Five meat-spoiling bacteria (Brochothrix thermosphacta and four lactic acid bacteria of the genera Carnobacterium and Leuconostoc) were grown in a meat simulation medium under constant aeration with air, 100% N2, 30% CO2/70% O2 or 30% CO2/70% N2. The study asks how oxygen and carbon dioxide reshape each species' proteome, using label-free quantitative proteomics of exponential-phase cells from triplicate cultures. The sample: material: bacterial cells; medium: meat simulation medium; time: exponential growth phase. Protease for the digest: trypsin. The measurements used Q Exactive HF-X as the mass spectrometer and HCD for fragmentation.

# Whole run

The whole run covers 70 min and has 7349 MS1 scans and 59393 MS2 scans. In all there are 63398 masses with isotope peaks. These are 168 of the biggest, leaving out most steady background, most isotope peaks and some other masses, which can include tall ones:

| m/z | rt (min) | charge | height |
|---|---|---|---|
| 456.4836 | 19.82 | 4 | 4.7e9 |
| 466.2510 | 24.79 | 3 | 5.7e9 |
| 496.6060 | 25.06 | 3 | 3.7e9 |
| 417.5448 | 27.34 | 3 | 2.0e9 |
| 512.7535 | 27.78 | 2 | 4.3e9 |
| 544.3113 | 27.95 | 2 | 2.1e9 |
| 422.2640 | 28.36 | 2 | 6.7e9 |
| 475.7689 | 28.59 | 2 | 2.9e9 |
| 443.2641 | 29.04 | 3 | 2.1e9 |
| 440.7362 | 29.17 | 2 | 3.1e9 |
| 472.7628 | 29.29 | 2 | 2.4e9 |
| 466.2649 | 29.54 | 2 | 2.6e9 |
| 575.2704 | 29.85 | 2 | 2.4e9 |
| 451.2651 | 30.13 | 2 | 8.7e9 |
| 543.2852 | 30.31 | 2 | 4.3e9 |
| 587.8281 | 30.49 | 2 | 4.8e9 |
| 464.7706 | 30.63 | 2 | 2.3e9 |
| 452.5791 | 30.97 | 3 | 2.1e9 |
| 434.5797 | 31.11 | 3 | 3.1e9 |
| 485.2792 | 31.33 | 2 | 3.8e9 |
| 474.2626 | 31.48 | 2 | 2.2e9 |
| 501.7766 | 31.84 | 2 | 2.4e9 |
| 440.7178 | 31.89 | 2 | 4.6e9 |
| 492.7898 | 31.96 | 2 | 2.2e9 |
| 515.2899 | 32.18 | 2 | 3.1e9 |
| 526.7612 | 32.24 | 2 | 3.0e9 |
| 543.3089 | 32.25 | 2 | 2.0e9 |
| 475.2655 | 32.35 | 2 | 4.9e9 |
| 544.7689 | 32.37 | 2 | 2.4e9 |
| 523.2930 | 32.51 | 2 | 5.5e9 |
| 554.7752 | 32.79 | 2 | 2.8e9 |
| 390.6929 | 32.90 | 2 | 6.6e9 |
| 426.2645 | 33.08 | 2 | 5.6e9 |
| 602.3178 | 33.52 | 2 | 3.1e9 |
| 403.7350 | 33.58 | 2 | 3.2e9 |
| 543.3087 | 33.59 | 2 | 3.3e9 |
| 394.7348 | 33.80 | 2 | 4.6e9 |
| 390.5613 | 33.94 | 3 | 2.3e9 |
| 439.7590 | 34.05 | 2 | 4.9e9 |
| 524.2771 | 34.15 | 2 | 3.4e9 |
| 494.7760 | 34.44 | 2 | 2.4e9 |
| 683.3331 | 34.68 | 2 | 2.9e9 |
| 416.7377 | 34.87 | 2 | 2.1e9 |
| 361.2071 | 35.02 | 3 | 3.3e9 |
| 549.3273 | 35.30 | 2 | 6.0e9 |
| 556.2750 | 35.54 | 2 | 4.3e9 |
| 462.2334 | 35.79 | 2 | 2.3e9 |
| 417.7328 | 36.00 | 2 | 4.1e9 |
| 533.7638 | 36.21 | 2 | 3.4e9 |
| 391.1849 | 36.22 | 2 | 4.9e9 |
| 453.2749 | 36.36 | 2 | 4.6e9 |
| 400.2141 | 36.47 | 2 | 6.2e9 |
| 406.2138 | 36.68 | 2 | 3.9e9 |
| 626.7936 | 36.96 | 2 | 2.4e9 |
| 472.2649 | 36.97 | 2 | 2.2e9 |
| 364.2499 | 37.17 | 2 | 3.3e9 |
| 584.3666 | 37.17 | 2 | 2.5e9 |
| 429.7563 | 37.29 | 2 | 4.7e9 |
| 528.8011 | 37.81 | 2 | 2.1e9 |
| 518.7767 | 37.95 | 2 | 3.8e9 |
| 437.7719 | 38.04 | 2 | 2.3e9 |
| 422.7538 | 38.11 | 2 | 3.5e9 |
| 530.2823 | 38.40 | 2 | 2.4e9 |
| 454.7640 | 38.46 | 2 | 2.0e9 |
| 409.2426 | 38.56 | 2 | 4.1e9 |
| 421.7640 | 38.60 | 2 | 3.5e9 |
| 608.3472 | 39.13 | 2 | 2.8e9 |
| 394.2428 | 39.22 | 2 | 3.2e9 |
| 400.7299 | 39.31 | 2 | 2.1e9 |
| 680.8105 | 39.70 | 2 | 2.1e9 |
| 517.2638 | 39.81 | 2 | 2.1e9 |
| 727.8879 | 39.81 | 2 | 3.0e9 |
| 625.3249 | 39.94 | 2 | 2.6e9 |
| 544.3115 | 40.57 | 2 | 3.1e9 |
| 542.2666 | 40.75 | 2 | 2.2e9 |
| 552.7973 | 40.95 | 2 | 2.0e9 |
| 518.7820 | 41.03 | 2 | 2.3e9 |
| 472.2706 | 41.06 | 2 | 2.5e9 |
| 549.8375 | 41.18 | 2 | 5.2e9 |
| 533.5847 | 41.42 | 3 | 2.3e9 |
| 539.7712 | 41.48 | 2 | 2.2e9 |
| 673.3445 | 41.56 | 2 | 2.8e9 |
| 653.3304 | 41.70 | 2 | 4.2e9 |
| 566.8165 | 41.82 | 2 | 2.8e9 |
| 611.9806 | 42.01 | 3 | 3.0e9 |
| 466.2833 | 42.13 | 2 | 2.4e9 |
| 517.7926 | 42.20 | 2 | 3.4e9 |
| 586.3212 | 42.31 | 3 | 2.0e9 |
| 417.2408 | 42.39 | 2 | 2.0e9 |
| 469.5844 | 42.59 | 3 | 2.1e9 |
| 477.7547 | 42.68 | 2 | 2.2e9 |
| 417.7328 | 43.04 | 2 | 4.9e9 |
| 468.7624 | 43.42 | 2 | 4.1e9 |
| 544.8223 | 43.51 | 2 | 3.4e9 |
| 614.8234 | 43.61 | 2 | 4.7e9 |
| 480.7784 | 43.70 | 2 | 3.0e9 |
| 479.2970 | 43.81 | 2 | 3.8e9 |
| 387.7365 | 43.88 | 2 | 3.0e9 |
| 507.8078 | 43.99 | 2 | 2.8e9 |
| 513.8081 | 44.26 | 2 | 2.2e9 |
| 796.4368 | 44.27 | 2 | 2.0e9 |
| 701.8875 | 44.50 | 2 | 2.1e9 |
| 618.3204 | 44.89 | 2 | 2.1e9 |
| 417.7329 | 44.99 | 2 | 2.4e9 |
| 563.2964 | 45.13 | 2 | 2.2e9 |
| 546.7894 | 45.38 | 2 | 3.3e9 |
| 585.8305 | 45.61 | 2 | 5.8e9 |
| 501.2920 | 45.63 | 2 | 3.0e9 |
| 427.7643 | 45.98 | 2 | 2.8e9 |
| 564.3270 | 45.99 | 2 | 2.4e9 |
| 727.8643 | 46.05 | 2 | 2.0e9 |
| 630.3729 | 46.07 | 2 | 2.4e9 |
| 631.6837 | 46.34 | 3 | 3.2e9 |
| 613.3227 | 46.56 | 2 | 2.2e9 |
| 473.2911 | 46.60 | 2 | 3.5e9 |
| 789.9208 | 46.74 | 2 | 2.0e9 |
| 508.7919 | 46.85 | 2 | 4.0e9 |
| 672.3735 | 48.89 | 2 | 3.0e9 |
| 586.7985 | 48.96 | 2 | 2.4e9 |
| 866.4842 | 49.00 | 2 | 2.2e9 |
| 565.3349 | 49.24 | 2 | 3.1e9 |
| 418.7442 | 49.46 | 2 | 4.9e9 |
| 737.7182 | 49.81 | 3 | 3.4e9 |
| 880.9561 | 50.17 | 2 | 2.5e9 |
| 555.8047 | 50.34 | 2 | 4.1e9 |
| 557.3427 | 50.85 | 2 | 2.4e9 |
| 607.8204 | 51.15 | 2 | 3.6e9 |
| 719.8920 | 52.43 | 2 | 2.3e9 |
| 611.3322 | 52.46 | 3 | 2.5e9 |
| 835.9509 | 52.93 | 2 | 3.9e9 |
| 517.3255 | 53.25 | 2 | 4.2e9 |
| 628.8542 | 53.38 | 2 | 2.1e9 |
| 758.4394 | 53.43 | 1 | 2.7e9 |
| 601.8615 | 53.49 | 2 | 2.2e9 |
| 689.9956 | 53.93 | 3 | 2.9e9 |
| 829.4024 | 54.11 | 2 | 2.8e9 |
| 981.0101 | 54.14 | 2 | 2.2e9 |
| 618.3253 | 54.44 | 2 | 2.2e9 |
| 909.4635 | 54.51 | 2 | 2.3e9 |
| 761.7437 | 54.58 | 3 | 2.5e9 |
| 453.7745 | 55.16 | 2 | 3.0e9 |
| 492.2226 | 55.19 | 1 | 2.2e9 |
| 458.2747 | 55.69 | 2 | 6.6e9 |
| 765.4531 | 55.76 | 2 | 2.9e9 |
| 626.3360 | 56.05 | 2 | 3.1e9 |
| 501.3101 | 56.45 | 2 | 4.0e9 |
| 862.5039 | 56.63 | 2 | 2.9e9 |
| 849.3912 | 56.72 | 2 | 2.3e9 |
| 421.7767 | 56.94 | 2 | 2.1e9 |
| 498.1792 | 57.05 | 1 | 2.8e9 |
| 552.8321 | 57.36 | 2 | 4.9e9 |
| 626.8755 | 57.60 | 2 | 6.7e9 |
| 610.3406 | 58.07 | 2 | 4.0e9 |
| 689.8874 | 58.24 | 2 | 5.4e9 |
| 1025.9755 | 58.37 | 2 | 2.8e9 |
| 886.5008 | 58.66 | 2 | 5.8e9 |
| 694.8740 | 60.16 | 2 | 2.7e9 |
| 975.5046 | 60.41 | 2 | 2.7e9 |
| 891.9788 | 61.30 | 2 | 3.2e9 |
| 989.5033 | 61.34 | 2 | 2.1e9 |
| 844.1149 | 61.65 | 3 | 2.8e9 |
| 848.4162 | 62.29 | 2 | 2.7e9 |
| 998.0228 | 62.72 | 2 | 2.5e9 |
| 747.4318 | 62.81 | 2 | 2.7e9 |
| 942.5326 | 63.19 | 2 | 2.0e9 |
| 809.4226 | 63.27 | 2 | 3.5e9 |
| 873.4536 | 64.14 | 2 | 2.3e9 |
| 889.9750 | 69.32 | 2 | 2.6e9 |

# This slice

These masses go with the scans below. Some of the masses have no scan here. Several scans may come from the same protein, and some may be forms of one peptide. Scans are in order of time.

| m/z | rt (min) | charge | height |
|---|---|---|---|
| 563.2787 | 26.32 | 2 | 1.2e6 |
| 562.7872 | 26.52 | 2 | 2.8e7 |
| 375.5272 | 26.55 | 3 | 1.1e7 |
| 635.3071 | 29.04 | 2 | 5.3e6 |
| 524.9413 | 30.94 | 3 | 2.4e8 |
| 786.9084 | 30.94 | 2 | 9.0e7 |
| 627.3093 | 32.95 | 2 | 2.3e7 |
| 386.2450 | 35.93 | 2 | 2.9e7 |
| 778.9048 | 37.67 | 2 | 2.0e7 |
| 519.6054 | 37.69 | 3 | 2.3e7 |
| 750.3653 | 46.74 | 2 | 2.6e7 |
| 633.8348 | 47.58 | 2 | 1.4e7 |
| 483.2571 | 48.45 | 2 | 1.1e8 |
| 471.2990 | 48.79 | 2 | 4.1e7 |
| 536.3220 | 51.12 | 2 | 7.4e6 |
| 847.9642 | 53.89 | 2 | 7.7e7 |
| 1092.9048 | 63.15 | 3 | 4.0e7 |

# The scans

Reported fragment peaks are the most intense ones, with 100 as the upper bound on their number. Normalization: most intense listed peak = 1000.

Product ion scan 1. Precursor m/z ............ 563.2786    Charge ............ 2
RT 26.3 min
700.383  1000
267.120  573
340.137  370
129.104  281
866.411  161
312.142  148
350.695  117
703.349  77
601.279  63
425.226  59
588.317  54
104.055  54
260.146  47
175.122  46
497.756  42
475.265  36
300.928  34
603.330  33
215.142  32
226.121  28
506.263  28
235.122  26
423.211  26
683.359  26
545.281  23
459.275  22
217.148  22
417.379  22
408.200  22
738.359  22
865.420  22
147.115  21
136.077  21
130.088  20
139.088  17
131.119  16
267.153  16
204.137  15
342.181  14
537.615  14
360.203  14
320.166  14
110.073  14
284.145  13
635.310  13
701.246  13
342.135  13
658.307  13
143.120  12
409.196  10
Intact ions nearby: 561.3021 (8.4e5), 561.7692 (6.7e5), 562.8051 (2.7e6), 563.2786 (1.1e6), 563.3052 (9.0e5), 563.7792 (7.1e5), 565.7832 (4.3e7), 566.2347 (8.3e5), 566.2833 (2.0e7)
Peak identities:
104.06: M immonium
136.08: Y immonium
175.12: y1
260.15: b2
360.20: y3
423.21: b3
459.28: y4
497.76: y8(2+)
588.32: y5
703.35: y6
866.41: y7
Proposed peptide: MKYN(deam)EVANR
Confidence in the match: 0.90

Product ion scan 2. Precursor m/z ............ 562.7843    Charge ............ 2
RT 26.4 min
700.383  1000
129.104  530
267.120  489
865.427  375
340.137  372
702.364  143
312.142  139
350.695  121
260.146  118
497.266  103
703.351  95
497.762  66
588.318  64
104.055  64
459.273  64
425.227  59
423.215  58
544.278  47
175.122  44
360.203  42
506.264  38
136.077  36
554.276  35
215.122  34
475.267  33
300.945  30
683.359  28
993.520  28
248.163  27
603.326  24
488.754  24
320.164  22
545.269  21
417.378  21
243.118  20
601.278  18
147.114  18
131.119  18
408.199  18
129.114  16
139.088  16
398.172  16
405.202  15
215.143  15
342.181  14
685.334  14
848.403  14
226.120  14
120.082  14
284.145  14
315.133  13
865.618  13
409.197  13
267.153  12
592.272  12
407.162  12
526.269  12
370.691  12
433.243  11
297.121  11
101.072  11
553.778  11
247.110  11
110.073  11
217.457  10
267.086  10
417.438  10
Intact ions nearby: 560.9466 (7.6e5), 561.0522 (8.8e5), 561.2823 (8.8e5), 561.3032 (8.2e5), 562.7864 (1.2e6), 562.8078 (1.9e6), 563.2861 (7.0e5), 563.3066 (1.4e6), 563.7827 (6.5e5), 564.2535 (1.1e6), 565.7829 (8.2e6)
Relative to scan 1, the neutral mass is about 0.99 Da lighter. The peaks in common include scan 1's b2, b3, y1, y3, y4 and y5. Moved by the same mass, divided by the ion's charge: scan 1's y6 to 702.36, y7 to 865.43, y8(2+) to 497.27.
Peak identities:
104.06: M immonium
129.11: R immonium
136.08: Y immonium
175.12: y1
243.12: b2-NH3
260.15: b2
360.20: y3
405.20: b3-H2O
407.16: int YNE
423.22: b3
459.27: y4
488.75: y8-NH3(2+)
497.27: y8(2+)
553.78: prec-H2O(2+)
554.28: prec-NH3(2+)
588.32: y5
685.33: y6-NH3
702.36: y6
848.40: y7-NH3
865.43: y7
993.52: y8
Proposed peptide: MKYNEVANR
Confidence in the match: 0.99

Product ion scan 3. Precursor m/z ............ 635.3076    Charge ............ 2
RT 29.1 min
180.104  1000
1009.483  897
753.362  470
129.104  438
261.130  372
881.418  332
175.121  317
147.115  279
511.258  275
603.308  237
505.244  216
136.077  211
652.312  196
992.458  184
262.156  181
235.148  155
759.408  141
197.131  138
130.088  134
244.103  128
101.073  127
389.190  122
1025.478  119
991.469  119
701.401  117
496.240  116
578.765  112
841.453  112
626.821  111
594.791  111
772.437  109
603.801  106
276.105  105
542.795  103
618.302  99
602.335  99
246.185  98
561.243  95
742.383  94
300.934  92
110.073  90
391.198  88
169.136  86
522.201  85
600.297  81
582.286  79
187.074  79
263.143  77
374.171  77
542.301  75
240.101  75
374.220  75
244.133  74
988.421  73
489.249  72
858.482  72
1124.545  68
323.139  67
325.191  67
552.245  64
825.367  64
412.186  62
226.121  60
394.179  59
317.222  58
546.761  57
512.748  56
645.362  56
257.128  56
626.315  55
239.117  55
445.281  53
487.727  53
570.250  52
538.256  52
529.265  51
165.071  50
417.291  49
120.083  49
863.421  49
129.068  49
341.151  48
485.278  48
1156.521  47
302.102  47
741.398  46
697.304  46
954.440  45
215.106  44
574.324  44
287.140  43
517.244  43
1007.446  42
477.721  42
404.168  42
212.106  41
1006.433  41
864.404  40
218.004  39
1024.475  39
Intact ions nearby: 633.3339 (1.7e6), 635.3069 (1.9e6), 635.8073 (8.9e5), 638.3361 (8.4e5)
Peak identities:
101.07: Q immonium
120.08: F immonium
175.12: y1
197.13: b2-CH4SO
261.13: b2
262.16: y2
325.19: b3-CH4SO
374.17: y3-NH3
389.19: b3
391.20: y3
404.17: int M(ox)QQ
496.24: y8-H2O(2+)
505.24: y4
517.24: b4
546.76: y9-CH4SO(2+)
570.25: y9-NH3(2+)
578.77: y9(2+)
603.31: prec-CH4SO(2+)
618.30: b5
652.31: y5
753.36: y6
863.42: y7-H2O
864.40: y7-NH3
881.42: y7
991.47: y8-H2O
992.46: y8-NH3
1009.48: y8
1156.52: y9
Proposed peptide: IM(ox)QQTFNESR
Confidence in the match: 0.99

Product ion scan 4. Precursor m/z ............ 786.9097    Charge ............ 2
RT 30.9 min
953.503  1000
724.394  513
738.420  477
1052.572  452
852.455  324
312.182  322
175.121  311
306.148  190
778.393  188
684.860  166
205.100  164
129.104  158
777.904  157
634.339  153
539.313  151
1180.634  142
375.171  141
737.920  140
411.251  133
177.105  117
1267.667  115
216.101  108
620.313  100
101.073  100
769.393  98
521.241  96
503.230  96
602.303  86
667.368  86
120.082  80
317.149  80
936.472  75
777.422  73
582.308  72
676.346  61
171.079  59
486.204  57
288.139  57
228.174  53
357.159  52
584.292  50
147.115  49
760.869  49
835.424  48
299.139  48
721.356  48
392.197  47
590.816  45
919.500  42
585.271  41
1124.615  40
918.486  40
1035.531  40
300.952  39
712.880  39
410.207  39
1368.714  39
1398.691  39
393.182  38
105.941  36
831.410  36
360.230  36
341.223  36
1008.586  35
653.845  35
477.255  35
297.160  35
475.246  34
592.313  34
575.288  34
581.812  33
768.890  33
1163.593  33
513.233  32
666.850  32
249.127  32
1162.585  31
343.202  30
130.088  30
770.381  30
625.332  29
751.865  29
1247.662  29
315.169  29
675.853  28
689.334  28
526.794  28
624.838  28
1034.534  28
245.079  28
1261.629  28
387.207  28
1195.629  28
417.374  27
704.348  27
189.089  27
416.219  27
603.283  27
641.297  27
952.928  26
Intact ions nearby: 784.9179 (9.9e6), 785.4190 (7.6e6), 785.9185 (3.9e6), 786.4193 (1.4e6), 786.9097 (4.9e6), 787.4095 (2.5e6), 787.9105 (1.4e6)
Peak identities:
101.07: Q immonium
120.08: F immonium
171.08: int TS-H2O
175.12: y1
177.11: a2
189.09: int TS
205.10: b2
216.10: int SQ
249.13: int FT
288.14: b3-H2O
297.16: int SQV-H2O
299.14: int TSQ-H2O
306.15: b3
312.18: y2
315.17: int SQV
317.15: int TSQ
375.17: b4-H2O
393.18: b4
411.25: y3
416.22: int TSQV
477.26: y8(2+)
503.23: b5-H2O
521.24: b5
526.79: y9(2+)
539.31: y4
581.81: y10-H2O(2+)
582.31: y10-NH3(2+)
590.82: y10(2+)
592.31: a6
602.30: b6-H2O
603.28: b6-NH3
620.31: b6
625.33: y11-H2O(2+)
634.34: y11(2+)
667.37: y5
675.85: y12-H2O(2+)
676.35: y12-NH3(2+)
684.86: y12(2+)
721.36: b7
724.39: y6
777.90: prec-H2O(2+)
778.39: prec-NH3(2+)
831.41: b8-H2O
835.42: y7-NH3
852.46: y7
936.47: y8-NH3
953.50: y8
1052.57: y9
1180.63: y10
1261.63: b12
1267.67: y11
1368.71: y12
1398.69: b13
Proposed peptide: GFTSQVTQGQQVHR
Confidence in the match: 0.99

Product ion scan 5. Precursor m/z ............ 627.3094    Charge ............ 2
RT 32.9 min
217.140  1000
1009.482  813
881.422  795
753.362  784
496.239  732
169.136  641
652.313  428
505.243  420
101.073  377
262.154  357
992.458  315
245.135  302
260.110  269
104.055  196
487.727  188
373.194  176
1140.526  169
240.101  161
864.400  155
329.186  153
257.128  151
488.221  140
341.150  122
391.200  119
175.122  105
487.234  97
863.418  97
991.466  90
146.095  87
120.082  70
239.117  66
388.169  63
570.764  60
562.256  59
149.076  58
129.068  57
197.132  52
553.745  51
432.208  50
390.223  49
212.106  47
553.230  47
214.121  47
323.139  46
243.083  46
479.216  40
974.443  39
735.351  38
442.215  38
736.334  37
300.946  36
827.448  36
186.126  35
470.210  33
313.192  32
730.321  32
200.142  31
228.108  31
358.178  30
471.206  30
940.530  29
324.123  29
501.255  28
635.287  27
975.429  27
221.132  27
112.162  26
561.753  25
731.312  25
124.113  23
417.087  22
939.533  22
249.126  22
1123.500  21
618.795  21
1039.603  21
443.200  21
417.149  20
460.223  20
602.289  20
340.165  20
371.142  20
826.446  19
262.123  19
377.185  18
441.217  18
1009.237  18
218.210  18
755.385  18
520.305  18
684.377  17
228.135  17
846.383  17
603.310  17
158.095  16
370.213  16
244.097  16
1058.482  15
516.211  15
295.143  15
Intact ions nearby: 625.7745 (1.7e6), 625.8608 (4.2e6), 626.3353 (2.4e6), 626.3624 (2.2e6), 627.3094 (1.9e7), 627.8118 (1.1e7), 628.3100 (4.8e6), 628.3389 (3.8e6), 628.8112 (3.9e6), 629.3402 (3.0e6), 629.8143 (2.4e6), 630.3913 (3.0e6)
Against scan 3, the neutral mass is about 16.00 Da lighter. Recurring here: that scan's y1, y2, y3, y4, y5, y6, y7 and y8. Shifted by that mass, divided by the ion's charge: scan 3's b2 to 245.14, b3 to 373.19, b4 to 501.26, y9 to 1140.53, y9(2+) to 570.76.
Peak identities:
101.07: Q immonium
104.06: M immonium
120.08: F immonium
158.10: y1-NH3
175.12: y1
217.14: a2
221.13: int TF-CO
244.10: int NE
245.14: b2
249.13: int TF
257.13: int QQ
260.11: int MQ
262.12: int FN
262.15: y2
340.17: int QQT-H2O
358.18: int QQT
373.19: b3
377.19: y6(2+)
388.17: int MQQ
391.20: y3
432.21: y7-H2O(2+)
441.22: y7(2+)
487.23: y4-H2O
488.22: y4-NH3
496.24: y8-H2O(2+)
501.26: b4
505.24: y4
562.26: y9-NH3(2+)
570.76: y9(2+)
618.80: prec-NH3(2+)
635.29: y5-NH3
652.31: y5
735.35: y6-H2O
736.33: y6-NH3
753.36: y6
863.42: b7
864.40: y7-NH3
881.42: y7
974.44: b8-H2O
975.43: b8-NH3
991.47: y8-H2O
992.46: b8
1009.48: y8
1123.50: y9-NH3
1140.53: y9
Proposed peptide: IMQQTFNESR
Confidence in the match: 0.99

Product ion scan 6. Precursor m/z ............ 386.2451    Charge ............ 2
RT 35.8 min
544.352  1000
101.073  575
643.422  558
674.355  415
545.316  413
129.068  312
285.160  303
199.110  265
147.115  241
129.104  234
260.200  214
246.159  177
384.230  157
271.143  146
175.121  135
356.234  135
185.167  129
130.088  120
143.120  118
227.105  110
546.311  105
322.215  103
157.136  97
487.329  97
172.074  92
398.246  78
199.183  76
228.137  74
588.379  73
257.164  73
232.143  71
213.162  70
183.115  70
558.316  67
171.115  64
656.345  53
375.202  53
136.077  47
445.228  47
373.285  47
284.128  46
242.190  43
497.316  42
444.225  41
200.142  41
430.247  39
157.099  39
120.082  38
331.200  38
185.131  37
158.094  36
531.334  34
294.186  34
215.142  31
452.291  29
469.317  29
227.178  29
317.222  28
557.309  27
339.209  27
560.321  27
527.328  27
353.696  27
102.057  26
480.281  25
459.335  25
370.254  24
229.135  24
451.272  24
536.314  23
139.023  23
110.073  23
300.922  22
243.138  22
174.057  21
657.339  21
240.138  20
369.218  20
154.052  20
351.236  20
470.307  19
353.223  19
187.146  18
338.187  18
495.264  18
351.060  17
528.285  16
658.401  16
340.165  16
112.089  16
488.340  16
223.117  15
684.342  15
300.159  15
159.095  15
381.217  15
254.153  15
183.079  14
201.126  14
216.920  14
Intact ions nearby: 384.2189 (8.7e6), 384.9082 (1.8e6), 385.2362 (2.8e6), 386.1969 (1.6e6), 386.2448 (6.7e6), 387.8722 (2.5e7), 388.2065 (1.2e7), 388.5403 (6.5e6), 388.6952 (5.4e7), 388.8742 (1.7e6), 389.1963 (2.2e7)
Peak identities:
101.07: a2
129.07: b2
129.10: y1-H2O
130.09: y1-NH3
143.12: int AV-CO
147.12: y1
157.10: int VG
171.12: int AV
172.07: int GN
199.18: int II-CO
200.14: a3
227.18: int II
228.14: b3
242.19: y2-H2O
257.16: a4
260.20: y2
271.14: int VGN
285.16: b4
322.22: y6(2+)
373.29: y3
384.23: int VGNI
398.25: int GNII
469.32: y4-H2O
470.31: y4-NH3
487.33: y4
495.26: b6-NH3
527.33: y5-NH3
544.35: y5
643.42: y6
Proposed peptide: GAVGNIIK
Confidence in the match: 0.99

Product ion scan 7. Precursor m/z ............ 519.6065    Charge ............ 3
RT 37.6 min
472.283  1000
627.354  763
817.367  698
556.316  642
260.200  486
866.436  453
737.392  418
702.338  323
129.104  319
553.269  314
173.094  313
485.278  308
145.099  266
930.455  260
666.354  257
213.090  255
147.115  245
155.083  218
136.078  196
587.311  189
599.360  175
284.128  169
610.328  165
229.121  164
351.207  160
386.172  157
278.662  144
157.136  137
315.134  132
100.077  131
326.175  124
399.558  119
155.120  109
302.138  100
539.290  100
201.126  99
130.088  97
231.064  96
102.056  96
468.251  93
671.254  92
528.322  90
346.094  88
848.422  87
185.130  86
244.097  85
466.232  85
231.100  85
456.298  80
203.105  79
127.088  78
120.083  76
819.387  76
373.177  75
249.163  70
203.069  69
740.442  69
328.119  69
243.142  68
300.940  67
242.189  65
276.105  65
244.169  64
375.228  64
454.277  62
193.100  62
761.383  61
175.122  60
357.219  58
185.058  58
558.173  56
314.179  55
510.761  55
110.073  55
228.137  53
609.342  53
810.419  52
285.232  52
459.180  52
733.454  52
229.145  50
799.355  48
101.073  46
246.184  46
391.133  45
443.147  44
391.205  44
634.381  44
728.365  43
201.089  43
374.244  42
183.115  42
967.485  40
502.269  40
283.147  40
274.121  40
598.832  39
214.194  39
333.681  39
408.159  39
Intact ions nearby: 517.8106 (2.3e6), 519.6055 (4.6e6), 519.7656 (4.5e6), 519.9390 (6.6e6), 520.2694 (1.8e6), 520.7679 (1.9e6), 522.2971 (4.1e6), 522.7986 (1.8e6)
Peak identities:
101.07: Q immonium
129.10: y1-H2O
130.09: y1-NH3
147.12: y1
157.14: int AL-CO
185.13: int AL
201.13: int ID-CO
203.07: int DD-CO
213.09: int DP
214.19: a2
229.12: int ID
231.06: int DD
242.19: b2
243.14: b4(2+)
244.10: int DQ
260.20: y2
278.66: b5(2+)
314.18: b6(2+)
315.13: int DQA
326.18: int PDL
328.12: int DDP
346.09: int DDD
357.22: b3
375.23: y3
386.17: int DQAA
443.15: int DDDP
454.28: y4-H2O
459.18: int LDDD
468.25: b4-NH3
472.28: y4
485.28: b4
528.32: a5
539.29: b5-NH3
556.32: b5
587.31: y5
599.36: a6
609.34: b6-H2O
610.33: b6-NH3
627.35: b6
702.34: y6
740.44: b7
799.36: y7-H2O
817.37: y7
930.46: y8
Proposed peptide: KIDQAALDDDPDLK
Confidence in the match: 0.99
Another precursor seems to contribute: ATEALSDGFK (2+), giving b2 173.09, b3 302.14, y3 351.21, b4 373.18, y5 553.27, y6 666.35, y7 737.39, y8 866.44, y9 967.49

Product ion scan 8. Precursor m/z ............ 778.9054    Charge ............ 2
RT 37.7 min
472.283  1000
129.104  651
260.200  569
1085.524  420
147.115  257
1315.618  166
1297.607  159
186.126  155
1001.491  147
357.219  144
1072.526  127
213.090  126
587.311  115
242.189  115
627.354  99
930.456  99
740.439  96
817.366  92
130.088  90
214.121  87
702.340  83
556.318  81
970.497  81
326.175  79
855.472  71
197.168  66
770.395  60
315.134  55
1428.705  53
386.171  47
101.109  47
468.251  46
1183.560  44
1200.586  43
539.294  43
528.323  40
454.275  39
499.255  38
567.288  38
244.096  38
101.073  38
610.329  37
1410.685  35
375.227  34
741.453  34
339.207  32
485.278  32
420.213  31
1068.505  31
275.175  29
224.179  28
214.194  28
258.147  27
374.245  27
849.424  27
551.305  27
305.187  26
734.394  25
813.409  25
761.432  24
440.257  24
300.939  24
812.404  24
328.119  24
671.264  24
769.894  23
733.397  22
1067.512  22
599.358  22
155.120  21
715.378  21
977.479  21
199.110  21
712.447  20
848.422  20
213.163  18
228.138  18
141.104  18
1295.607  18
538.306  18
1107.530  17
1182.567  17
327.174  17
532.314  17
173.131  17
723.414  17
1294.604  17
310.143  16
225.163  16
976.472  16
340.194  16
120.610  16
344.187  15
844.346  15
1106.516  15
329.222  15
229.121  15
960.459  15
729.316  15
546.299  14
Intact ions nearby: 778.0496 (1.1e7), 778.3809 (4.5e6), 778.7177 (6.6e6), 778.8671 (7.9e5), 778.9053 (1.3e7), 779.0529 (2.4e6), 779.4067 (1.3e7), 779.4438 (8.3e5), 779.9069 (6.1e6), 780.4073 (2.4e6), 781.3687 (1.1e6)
Same neutral mass as scan 7, in a different charge state and at about the same time. Shared peaks include scan 7's y1, y2, y3, y4, y5, y6, y7 and y8.
Peak identities:
101.07: Q immonium
101.11: a1
129.10: y1-H2O
130.09: y1-NH3
147.12: y1
213.09: int DP
214.19: a2
224.18: b2-H2O
225.16: b2-NH3
229.12: int ID
242.19: b2
244.10: int DQ
260.20: y2
315.13: int DQA
326.18: int PDL
328.12: int DDP
329.22: a3
339.21: b3-H2O
340.19: b3-NH3
357.22: b3
375.23: y3
386.17: int DQAA
454.28: y4-H2O
468.25: b4-NH3
472.28: y4
485.28: b4
528.32: a5
538.31: b5-H2O
539.29: b5-NH3
556.32: b5
587.31: y5
599.36: a6
610.33: b6-NH3
627.35: b6
702.34: y6
712.45: a7
723.41: b7-NH3
740.44: b7
769.89: prec-H2O(2+)
770.40: prec-NH3(2+)
817.37: y7
855.47: b8
930.46: y8
970.50: b9
1001.49: y9
1067.51: b10-H2O
1068.51: b10-NH3
1072.53: y10
1085.52: b10
1183.56: y11-NH3
1200.59: y11
1297.61: b12
1315.62: y12
1410.69: b13
1428.71: y13
Proposed peptide: KIDQAALDDDPDLK
Confidence in the match: 0.99
Another precursor seems to contribute: NVLDGQNAVQSTEQDSNGTVQK (3+), giving b2 214.12, y2 275.18, y3 374.25, b5 499.26, y5 532.31, y7 733.40, b8 812.40, y8 848.42

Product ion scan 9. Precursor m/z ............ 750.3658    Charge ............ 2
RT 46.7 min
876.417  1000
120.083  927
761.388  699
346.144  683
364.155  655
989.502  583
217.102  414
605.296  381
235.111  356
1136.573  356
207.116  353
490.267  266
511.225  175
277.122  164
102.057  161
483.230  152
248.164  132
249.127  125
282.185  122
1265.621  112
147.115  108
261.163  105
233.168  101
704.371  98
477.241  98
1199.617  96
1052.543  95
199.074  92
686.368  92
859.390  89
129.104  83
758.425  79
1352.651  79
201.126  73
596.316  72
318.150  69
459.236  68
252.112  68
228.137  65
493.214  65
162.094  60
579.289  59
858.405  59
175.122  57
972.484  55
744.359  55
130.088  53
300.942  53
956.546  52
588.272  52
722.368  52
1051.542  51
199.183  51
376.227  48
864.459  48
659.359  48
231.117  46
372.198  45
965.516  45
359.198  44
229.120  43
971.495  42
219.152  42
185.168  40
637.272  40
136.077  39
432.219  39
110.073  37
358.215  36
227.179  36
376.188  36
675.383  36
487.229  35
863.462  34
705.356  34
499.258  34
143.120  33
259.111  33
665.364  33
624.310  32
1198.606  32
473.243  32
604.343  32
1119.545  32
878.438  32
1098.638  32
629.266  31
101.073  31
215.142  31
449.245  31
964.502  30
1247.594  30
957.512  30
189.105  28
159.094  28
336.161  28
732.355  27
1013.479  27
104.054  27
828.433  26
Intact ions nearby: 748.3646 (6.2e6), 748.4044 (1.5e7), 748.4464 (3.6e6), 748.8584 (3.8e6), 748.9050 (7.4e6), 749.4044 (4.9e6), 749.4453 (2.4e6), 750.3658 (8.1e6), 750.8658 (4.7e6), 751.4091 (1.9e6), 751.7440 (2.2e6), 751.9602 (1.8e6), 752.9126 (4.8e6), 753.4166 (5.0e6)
Peak identities:
101.07: Q immonium
102.06: E immonium
120.08: F immonium
129.10: y1-H2O
130.09: y1-NH3
147.12: y1
207.12: a2
217.10: b2-H2O
229.12: int LD
233.17: int FL-CO
235.11: b2
248.16: y2
249.13: int EF-CO
259.11: int EF-H2O
261.16: int FL
277.12: int EF
336.16: a3
346.14: b3-H2O
358.22: y3-H2O
359.20: y3-NH3
364.16: b3
376.23: y3
473.24: y4-NH3
477.24: int SEFL
483.23: a4
490.27: y4
493.21: b4-H2O
511.23: b4
588.27: y5-NH3
596.32: a5
605.30: y5
624.31: b5
704.37: y6
744.36: y7-NH3
761.39: y7
858.41: y8-H2O
859.39: y8-NH3
876.42: y8
971.50: y9-H2O
972.48: y9-NH3
989.50: y9
1119.55: y10-NH3
1136.57: y10
1265.62: y11
1352.65: y12
Proposed peptide: FSEFLDGVDNQTK
Confidence in the match: 0.99
Another precursor seems to contribute: LSVFSTSTADQTIK (2+), giving b2 201.13, y8 863.46, y9 964.50, y10 1051.54, y11 1198.61

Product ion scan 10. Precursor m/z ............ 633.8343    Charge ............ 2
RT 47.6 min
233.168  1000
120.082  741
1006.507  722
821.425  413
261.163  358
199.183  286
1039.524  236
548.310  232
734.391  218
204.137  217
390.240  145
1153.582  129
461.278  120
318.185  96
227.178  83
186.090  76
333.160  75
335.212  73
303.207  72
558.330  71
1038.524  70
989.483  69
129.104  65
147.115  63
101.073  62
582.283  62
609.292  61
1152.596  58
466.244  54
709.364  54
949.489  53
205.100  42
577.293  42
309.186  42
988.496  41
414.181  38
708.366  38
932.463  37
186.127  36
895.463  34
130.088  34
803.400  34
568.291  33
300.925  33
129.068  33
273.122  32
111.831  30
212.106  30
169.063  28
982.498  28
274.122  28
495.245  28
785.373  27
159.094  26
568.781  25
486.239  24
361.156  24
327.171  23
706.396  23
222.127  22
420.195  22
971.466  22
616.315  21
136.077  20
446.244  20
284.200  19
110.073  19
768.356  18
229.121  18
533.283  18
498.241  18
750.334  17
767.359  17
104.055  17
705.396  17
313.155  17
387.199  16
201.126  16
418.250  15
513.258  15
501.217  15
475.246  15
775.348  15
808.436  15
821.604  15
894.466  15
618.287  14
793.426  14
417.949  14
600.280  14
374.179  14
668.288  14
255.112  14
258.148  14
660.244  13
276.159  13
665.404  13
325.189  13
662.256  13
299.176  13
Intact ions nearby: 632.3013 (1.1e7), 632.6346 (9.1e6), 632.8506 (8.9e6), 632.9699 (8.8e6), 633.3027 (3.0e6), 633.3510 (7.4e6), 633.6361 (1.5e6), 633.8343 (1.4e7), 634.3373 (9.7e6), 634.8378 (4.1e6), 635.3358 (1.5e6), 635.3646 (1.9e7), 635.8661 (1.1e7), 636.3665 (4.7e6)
Peak identities:
101.07: Q immonium
120.08: F immonium
129.10: y1-H2O
130.09: y1-NH3
147.12: y1
159.09: W immonium
186.09: int GQ
186.13: y2-H2O
204.14: y2
205.10: int FG
233.17: a2
255.11: int GQS-H2O
258.15: int ASV
261.16: b2
273.12: int GQS
274.12: int SW
303.21: y3
318.19: b3
333.16: int FGQ
361.16: int SWS
390.24: y4
418.25: a4
420.20: int FGQS
446.24: b4
461.28: y5
466.24: y9-H2O(2+)
475.25: y9(2+)
495.25: y10-NH3(2+)
533.28: b5
548.31: y6
568.29: y11-H2O(2+)
568.78: y11-NH3(2+)
577.29: y11(2+)
734.39: y7
821.43: y8
932.46: y9-NH3
949.49: y9
988.50: y10-H2O
989.48: y10-NH3
1006.51: y10
1153.58: y11
Proposed peptide: LFGQSWSASVGK
Confidence in the match: 0.99
Another precursor seems to contribute: ILGSSVVGFEEK (2+), giving b2 227.18, y2 276.16, b3 284.20, y5 609.29, y6 708.37, y8 894.47, y10 1038.52

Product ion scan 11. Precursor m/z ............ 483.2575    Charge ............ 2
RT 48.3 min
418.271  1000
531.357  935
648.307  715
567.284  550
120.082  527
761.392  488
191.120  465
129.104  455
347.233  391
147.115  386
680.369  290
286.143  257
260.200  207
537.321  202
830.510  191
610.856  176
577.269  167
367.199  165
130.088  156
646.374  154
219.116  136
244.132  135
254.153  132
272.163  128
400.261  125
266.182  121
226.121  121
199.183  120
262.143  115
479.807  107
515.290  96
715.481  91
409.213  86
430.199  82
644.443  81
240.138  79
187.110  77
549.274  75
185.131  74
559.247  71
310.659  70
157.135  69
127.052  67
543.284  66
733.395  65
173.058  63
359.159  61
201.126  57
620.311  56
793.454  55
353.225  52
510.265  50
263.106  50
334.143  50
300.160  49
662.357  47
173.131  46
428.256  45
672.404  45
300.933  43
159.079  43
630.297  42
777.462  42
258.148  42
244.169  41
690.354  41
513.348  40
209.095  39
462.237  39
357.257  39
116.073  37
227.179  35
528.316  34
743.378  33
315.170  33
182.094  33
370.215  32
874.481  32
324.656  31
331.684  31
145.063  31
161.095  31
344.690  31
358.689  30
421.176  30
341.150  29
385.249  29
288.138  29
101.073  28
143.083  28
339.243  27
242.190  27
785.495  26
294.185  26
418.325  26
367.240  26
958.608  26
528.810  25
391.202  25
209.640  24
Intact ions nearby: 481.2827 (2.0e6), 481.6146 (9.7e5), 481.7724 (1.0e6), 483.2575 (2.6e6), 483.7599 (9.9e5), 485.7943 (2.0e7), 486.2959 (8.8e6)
Peak identities:
120.08: F immonium
129.10: y1-H2O
130.09: y1-NH3
145.06: a2
147.12: y1
173.06: b2
244.13: y2-H2O
254.15: int LGT-H2O
258.15: a3
262.14: y2
272.16: int LGT
286.14: b3
331.68: y6-H2O(2+)
385.25: int LLGT
391.20: y3-H2O
409.21: y3
421.18: int GTFD
510.27: y4
549.27: y5-H2O
567.28: y5
662.36: y6-H2O
680.37: y6
793.45: y7
Proposed peptide: GDLLGTFDK
Confidence in the match: 0.99

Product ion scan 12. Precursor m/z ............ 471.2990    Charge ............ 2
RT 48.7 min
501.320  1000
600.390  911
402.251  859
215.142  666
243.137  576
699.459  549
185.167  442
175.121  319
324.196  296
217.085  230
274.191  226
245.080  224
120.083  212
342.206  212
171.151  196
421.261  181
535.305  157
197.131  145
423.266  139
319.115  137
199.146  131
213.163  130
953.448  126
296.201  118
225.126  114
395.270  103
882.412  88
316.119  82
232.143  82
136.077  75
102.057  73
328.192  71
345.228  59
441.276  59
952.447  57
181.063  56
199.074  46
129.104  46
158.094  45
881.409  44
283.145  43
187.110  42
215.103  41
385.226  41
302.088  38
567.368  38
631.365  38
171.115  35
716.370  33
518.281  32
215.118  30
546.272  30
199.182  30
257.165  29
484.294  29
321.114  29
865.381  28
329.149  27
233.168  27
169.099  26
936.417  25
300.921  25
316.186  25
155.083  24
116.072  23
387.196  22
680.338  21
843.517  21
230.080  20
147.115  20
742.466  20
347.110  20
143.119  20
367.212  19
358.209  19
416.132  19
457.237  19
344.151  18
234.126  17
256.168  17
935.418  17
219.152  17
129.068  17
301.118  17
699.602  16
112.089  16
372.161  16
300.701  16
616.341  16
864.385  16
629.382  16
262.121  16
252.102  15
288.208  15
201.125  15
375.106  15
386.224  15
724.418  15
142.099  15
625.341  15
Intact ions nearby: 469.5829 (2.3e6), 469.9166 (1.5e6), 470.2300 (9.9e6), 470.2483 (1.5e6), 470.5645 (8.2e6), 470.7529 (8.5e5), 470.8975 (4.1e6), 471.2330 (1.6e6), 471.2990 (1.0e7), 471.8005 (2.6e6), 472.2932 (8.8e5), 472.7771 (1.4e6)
Peak identities:
102.06: a1
112.09: R-NH3 immonium
143.12: int GL-CO
158.09: y1-NH3
171.12: int GL
171.15: int VV-CO
175.12: y1
185.17: int LV-CO
199.15: int VV
213.16: int LV
215.12: y2-NH3
215.14: a2
225.13: b2-H2O
232.14: y2
243.14: b2
256.17: int VVG
300.70: y6(2+)
324.20: b3-H2O
342.21: b3
345.23: y3
385.23: y4-NH3
402.25: y4
423.27: b4-H2O
441.28: b4
484.29: y5-NH3
501.32: y5
600.39: y6
699.46: y7
Proposed peptide: ELVVVGLGR
Confidence in the match: 0.99

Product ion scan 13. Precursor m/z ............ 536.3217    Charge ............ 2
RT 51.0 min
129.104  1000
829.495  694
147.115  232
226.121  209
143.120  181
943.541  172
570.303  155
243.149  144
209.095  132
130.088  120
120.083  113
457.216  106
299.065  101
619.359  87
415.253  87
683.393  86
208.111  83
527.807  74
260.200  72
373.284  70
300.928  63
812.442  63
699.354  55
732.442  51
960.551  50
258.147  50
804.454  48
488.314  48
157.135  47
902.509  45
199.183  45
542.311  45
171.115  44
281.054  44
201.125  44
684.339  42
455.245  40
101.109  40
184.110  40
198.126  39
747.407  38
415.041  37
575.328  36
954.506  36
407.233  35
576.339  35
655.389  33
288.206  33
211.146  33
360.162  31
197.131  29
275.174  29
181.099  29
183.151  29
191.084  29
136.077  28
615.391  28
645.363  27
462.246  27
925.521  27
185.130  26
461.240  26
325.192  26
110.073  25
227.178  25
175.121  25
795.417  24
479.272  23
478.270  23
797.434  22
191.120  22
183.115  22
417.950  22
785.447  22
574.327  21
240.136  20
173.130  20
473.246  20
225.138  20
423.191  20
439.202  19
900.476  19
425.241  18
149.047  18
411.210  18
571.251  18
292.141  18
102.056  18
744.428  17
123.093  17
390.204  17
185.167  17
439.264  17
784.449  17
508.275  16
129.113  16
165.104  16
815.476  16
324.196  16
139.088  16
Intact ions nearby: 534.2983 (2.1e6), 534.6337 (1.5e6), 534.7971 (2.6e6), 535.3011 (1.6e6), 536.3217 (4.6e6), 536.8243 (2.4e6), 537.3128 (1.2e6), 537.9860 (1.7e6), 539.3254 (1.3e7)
Peak identities:
101.11: a1
129.10: y1-H2O
130.09: y1-NH3
147.12: y1
225.14: b2-H2O
226.12: b2-NH3
243.15: b2
260.20: y2
325.19: int NPL
360.16: int LMD
373.28: y3
415.25: y7(2+)
457.22: int PLMD
473.25: int LMDL
488.31: y4
527.81: prec-NH3(2+)
570.30: int PLMDL
619.36: y5
683.39: int PLMDLI
699.35: b6
732.44: y6
784.45: a7
795.42: b7-NH3
812.44: b7
829.50: y7
925.52: b8
943.54: y8
Proposed peptide: KNPLMDLIK
Confidence in the match: 0.99

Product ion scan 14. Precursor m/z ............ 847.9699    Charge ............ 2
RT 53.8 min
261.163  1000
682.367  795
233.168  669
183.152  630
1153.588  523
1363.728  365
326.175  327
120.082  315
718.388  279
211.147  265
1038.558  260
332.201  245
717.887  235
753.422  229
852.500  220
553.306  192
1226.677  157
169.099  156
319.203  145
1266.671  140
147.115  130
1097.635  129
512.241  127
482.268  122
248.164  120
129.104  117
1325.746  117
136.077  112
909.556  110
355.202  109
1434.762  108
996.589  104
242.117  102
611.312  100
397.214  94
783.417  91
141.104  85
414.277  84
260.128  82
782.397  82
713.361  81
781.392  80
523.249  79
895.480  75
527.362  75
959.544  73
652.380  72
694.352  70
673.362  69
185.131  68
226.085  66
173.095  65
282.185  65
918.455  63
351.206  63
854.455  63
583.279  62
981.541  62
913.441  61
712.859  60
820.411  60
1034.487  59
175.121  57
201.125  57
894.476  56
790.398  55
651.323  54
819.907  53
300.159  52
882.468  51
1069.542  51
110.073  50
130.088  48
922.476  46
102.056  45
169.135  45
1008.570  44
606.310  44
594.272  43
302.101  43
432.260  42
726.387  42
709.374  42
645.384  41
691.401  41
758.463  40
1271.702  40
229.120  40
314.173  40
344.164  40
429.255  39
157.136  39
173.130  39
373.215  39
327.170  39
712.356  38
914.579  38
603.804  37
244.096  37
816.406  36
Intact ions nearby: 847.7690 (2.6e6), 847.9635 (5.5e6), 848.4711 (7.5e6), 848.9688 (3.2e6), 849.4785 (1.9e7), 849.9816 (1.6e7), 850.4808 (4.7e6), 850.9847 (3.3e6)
Peak identities:
102.06: E immonium
120.08: F immonium
129.10: y1-H2O
130.09: y1-NH3
136.08: Y immonium
141.10: int AP-CO
147.12: y1
169.10: int AP
173.10: int AT
173.13: int VT-CO
183.15: int PI-CO
201.13: int VT
211.15: int PI
229.12: int ID
233.17: a2
248.16: y2
261.16: b2
282.19: int API
302.10: int DGE
319.20: y3
326.18: int PID
332.20: b3
397.21: int APID
429.26: b4
482.27: y4
512.24: int PIDGE
553.31: y5
611.31: int PIDGEV
652.38: y6
673.36: y13-H2O(2+)
682.37: y13(2+)
709.37: y14-NH3(2+)
717.89: y14(2+)
718.39: y14(2+)+i
753.42: y7
852.50: y8
981.54: y9
1038.56: y10
1153.59: y11
1266.67: y12
1363.73: y13
1434.76: y14
Proposed peptide: IFAPIDGEVTVAYATK
Confidence in the match: 0.90

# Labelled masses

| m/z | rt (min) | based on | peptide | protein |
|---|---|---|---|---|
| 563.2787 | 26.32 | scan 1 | MKYN(deam)EVANR | protein-N(pi)-phosphohistidine--sucrose phosphotransferase (A0ABS7V3G7) |
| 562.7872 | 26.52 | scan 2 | MKYNEVANR | protein-N(pi)-phosphohistidine--sucrose phosphotransferase (A0ABS7V3G7) |
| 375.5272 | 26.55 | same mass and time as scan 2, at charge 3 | MKYNEVANR | protein-N(pi)-phosphohistidine--sucrose phosphotransferase (A0ABS7V3G7) |
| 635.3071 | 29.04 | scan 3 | IM(ox)QQTFNESR | GTPase (A0ABM9V139) |
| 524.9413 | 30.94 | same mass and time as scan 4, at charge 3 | GFTSQVTQGQQVHR | protein-N(pi)-phosphohistidine--sucrose phosphotransferase (A0ABS7V3G7) |
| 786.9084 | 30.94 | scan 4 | GFTSQVTQGQQVHR | protein-N(pi)-phosphohistidine--sucrose phosphotransferase (A0ABS7V3G7) |
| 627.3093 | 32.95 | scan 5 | IMQQTFNESR | GTPase (A0ABM9V139) |
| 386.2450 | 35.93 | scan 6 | GAVGNIIK | GTPase (A0ABM9V139) |
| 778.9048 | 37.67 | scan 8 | KIDQAALDDDPDLK | a variant or close relative of protein-N(pi)-phosphohistidine--sucrose phosphotransferase (A0ABS7V3G7) |
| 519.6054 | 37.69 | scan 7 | KIDQAALDDDPDLK | a variant or close relative of protein-N(pi)-phosphohistidine--sucrose phosphotransferase (A0ABS7V3G7) |
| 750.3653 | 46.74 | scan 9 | FSEFLDGVDNQTK | GTPase (A0ABM9V139) |
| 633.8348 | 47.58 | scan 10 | LFGQSWSASVGK | GTPase (A0ABM9V139) |
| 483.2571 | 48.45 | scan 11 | GDLLGTFDK | protein-N(pi)-phosphohistidine--sucrose phosphotransferase (A0ABS7V3G7) |
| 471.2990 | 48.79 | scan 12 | ELVVVGLGR | GTPase (A0ABM9V139) |
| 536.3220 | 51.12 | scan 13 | KNPLMDLIK | protein-N(pi)-phosphohistidine--sucrose phosphotransferase (A0ABS7V3G7) |
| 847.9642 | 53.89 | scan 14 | IFAPIDGEVTVAYATK | protein-N(pi)-phosphohistidine--sucrose phosphotransferase (A0ABS7V3G7) |
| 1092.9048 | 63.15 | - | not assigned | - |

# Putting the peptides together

- Scans 1, 2, 4, 7, 8, 11, 13 and 14: 6 peptides of protein-N(pi)-phosphohistidine--sucrose phosphotransferase (KIJ07_04245, A0ABS7V3G7) or of its close relatives.
- Scans 3, 5, 6, 9, 10 and 12: 5 peptides of GTPase (C122C_0569, A0ABM9V139). These scans cover residues 37-46, 64-76, 120-131 and 136-152 of its 213 residues.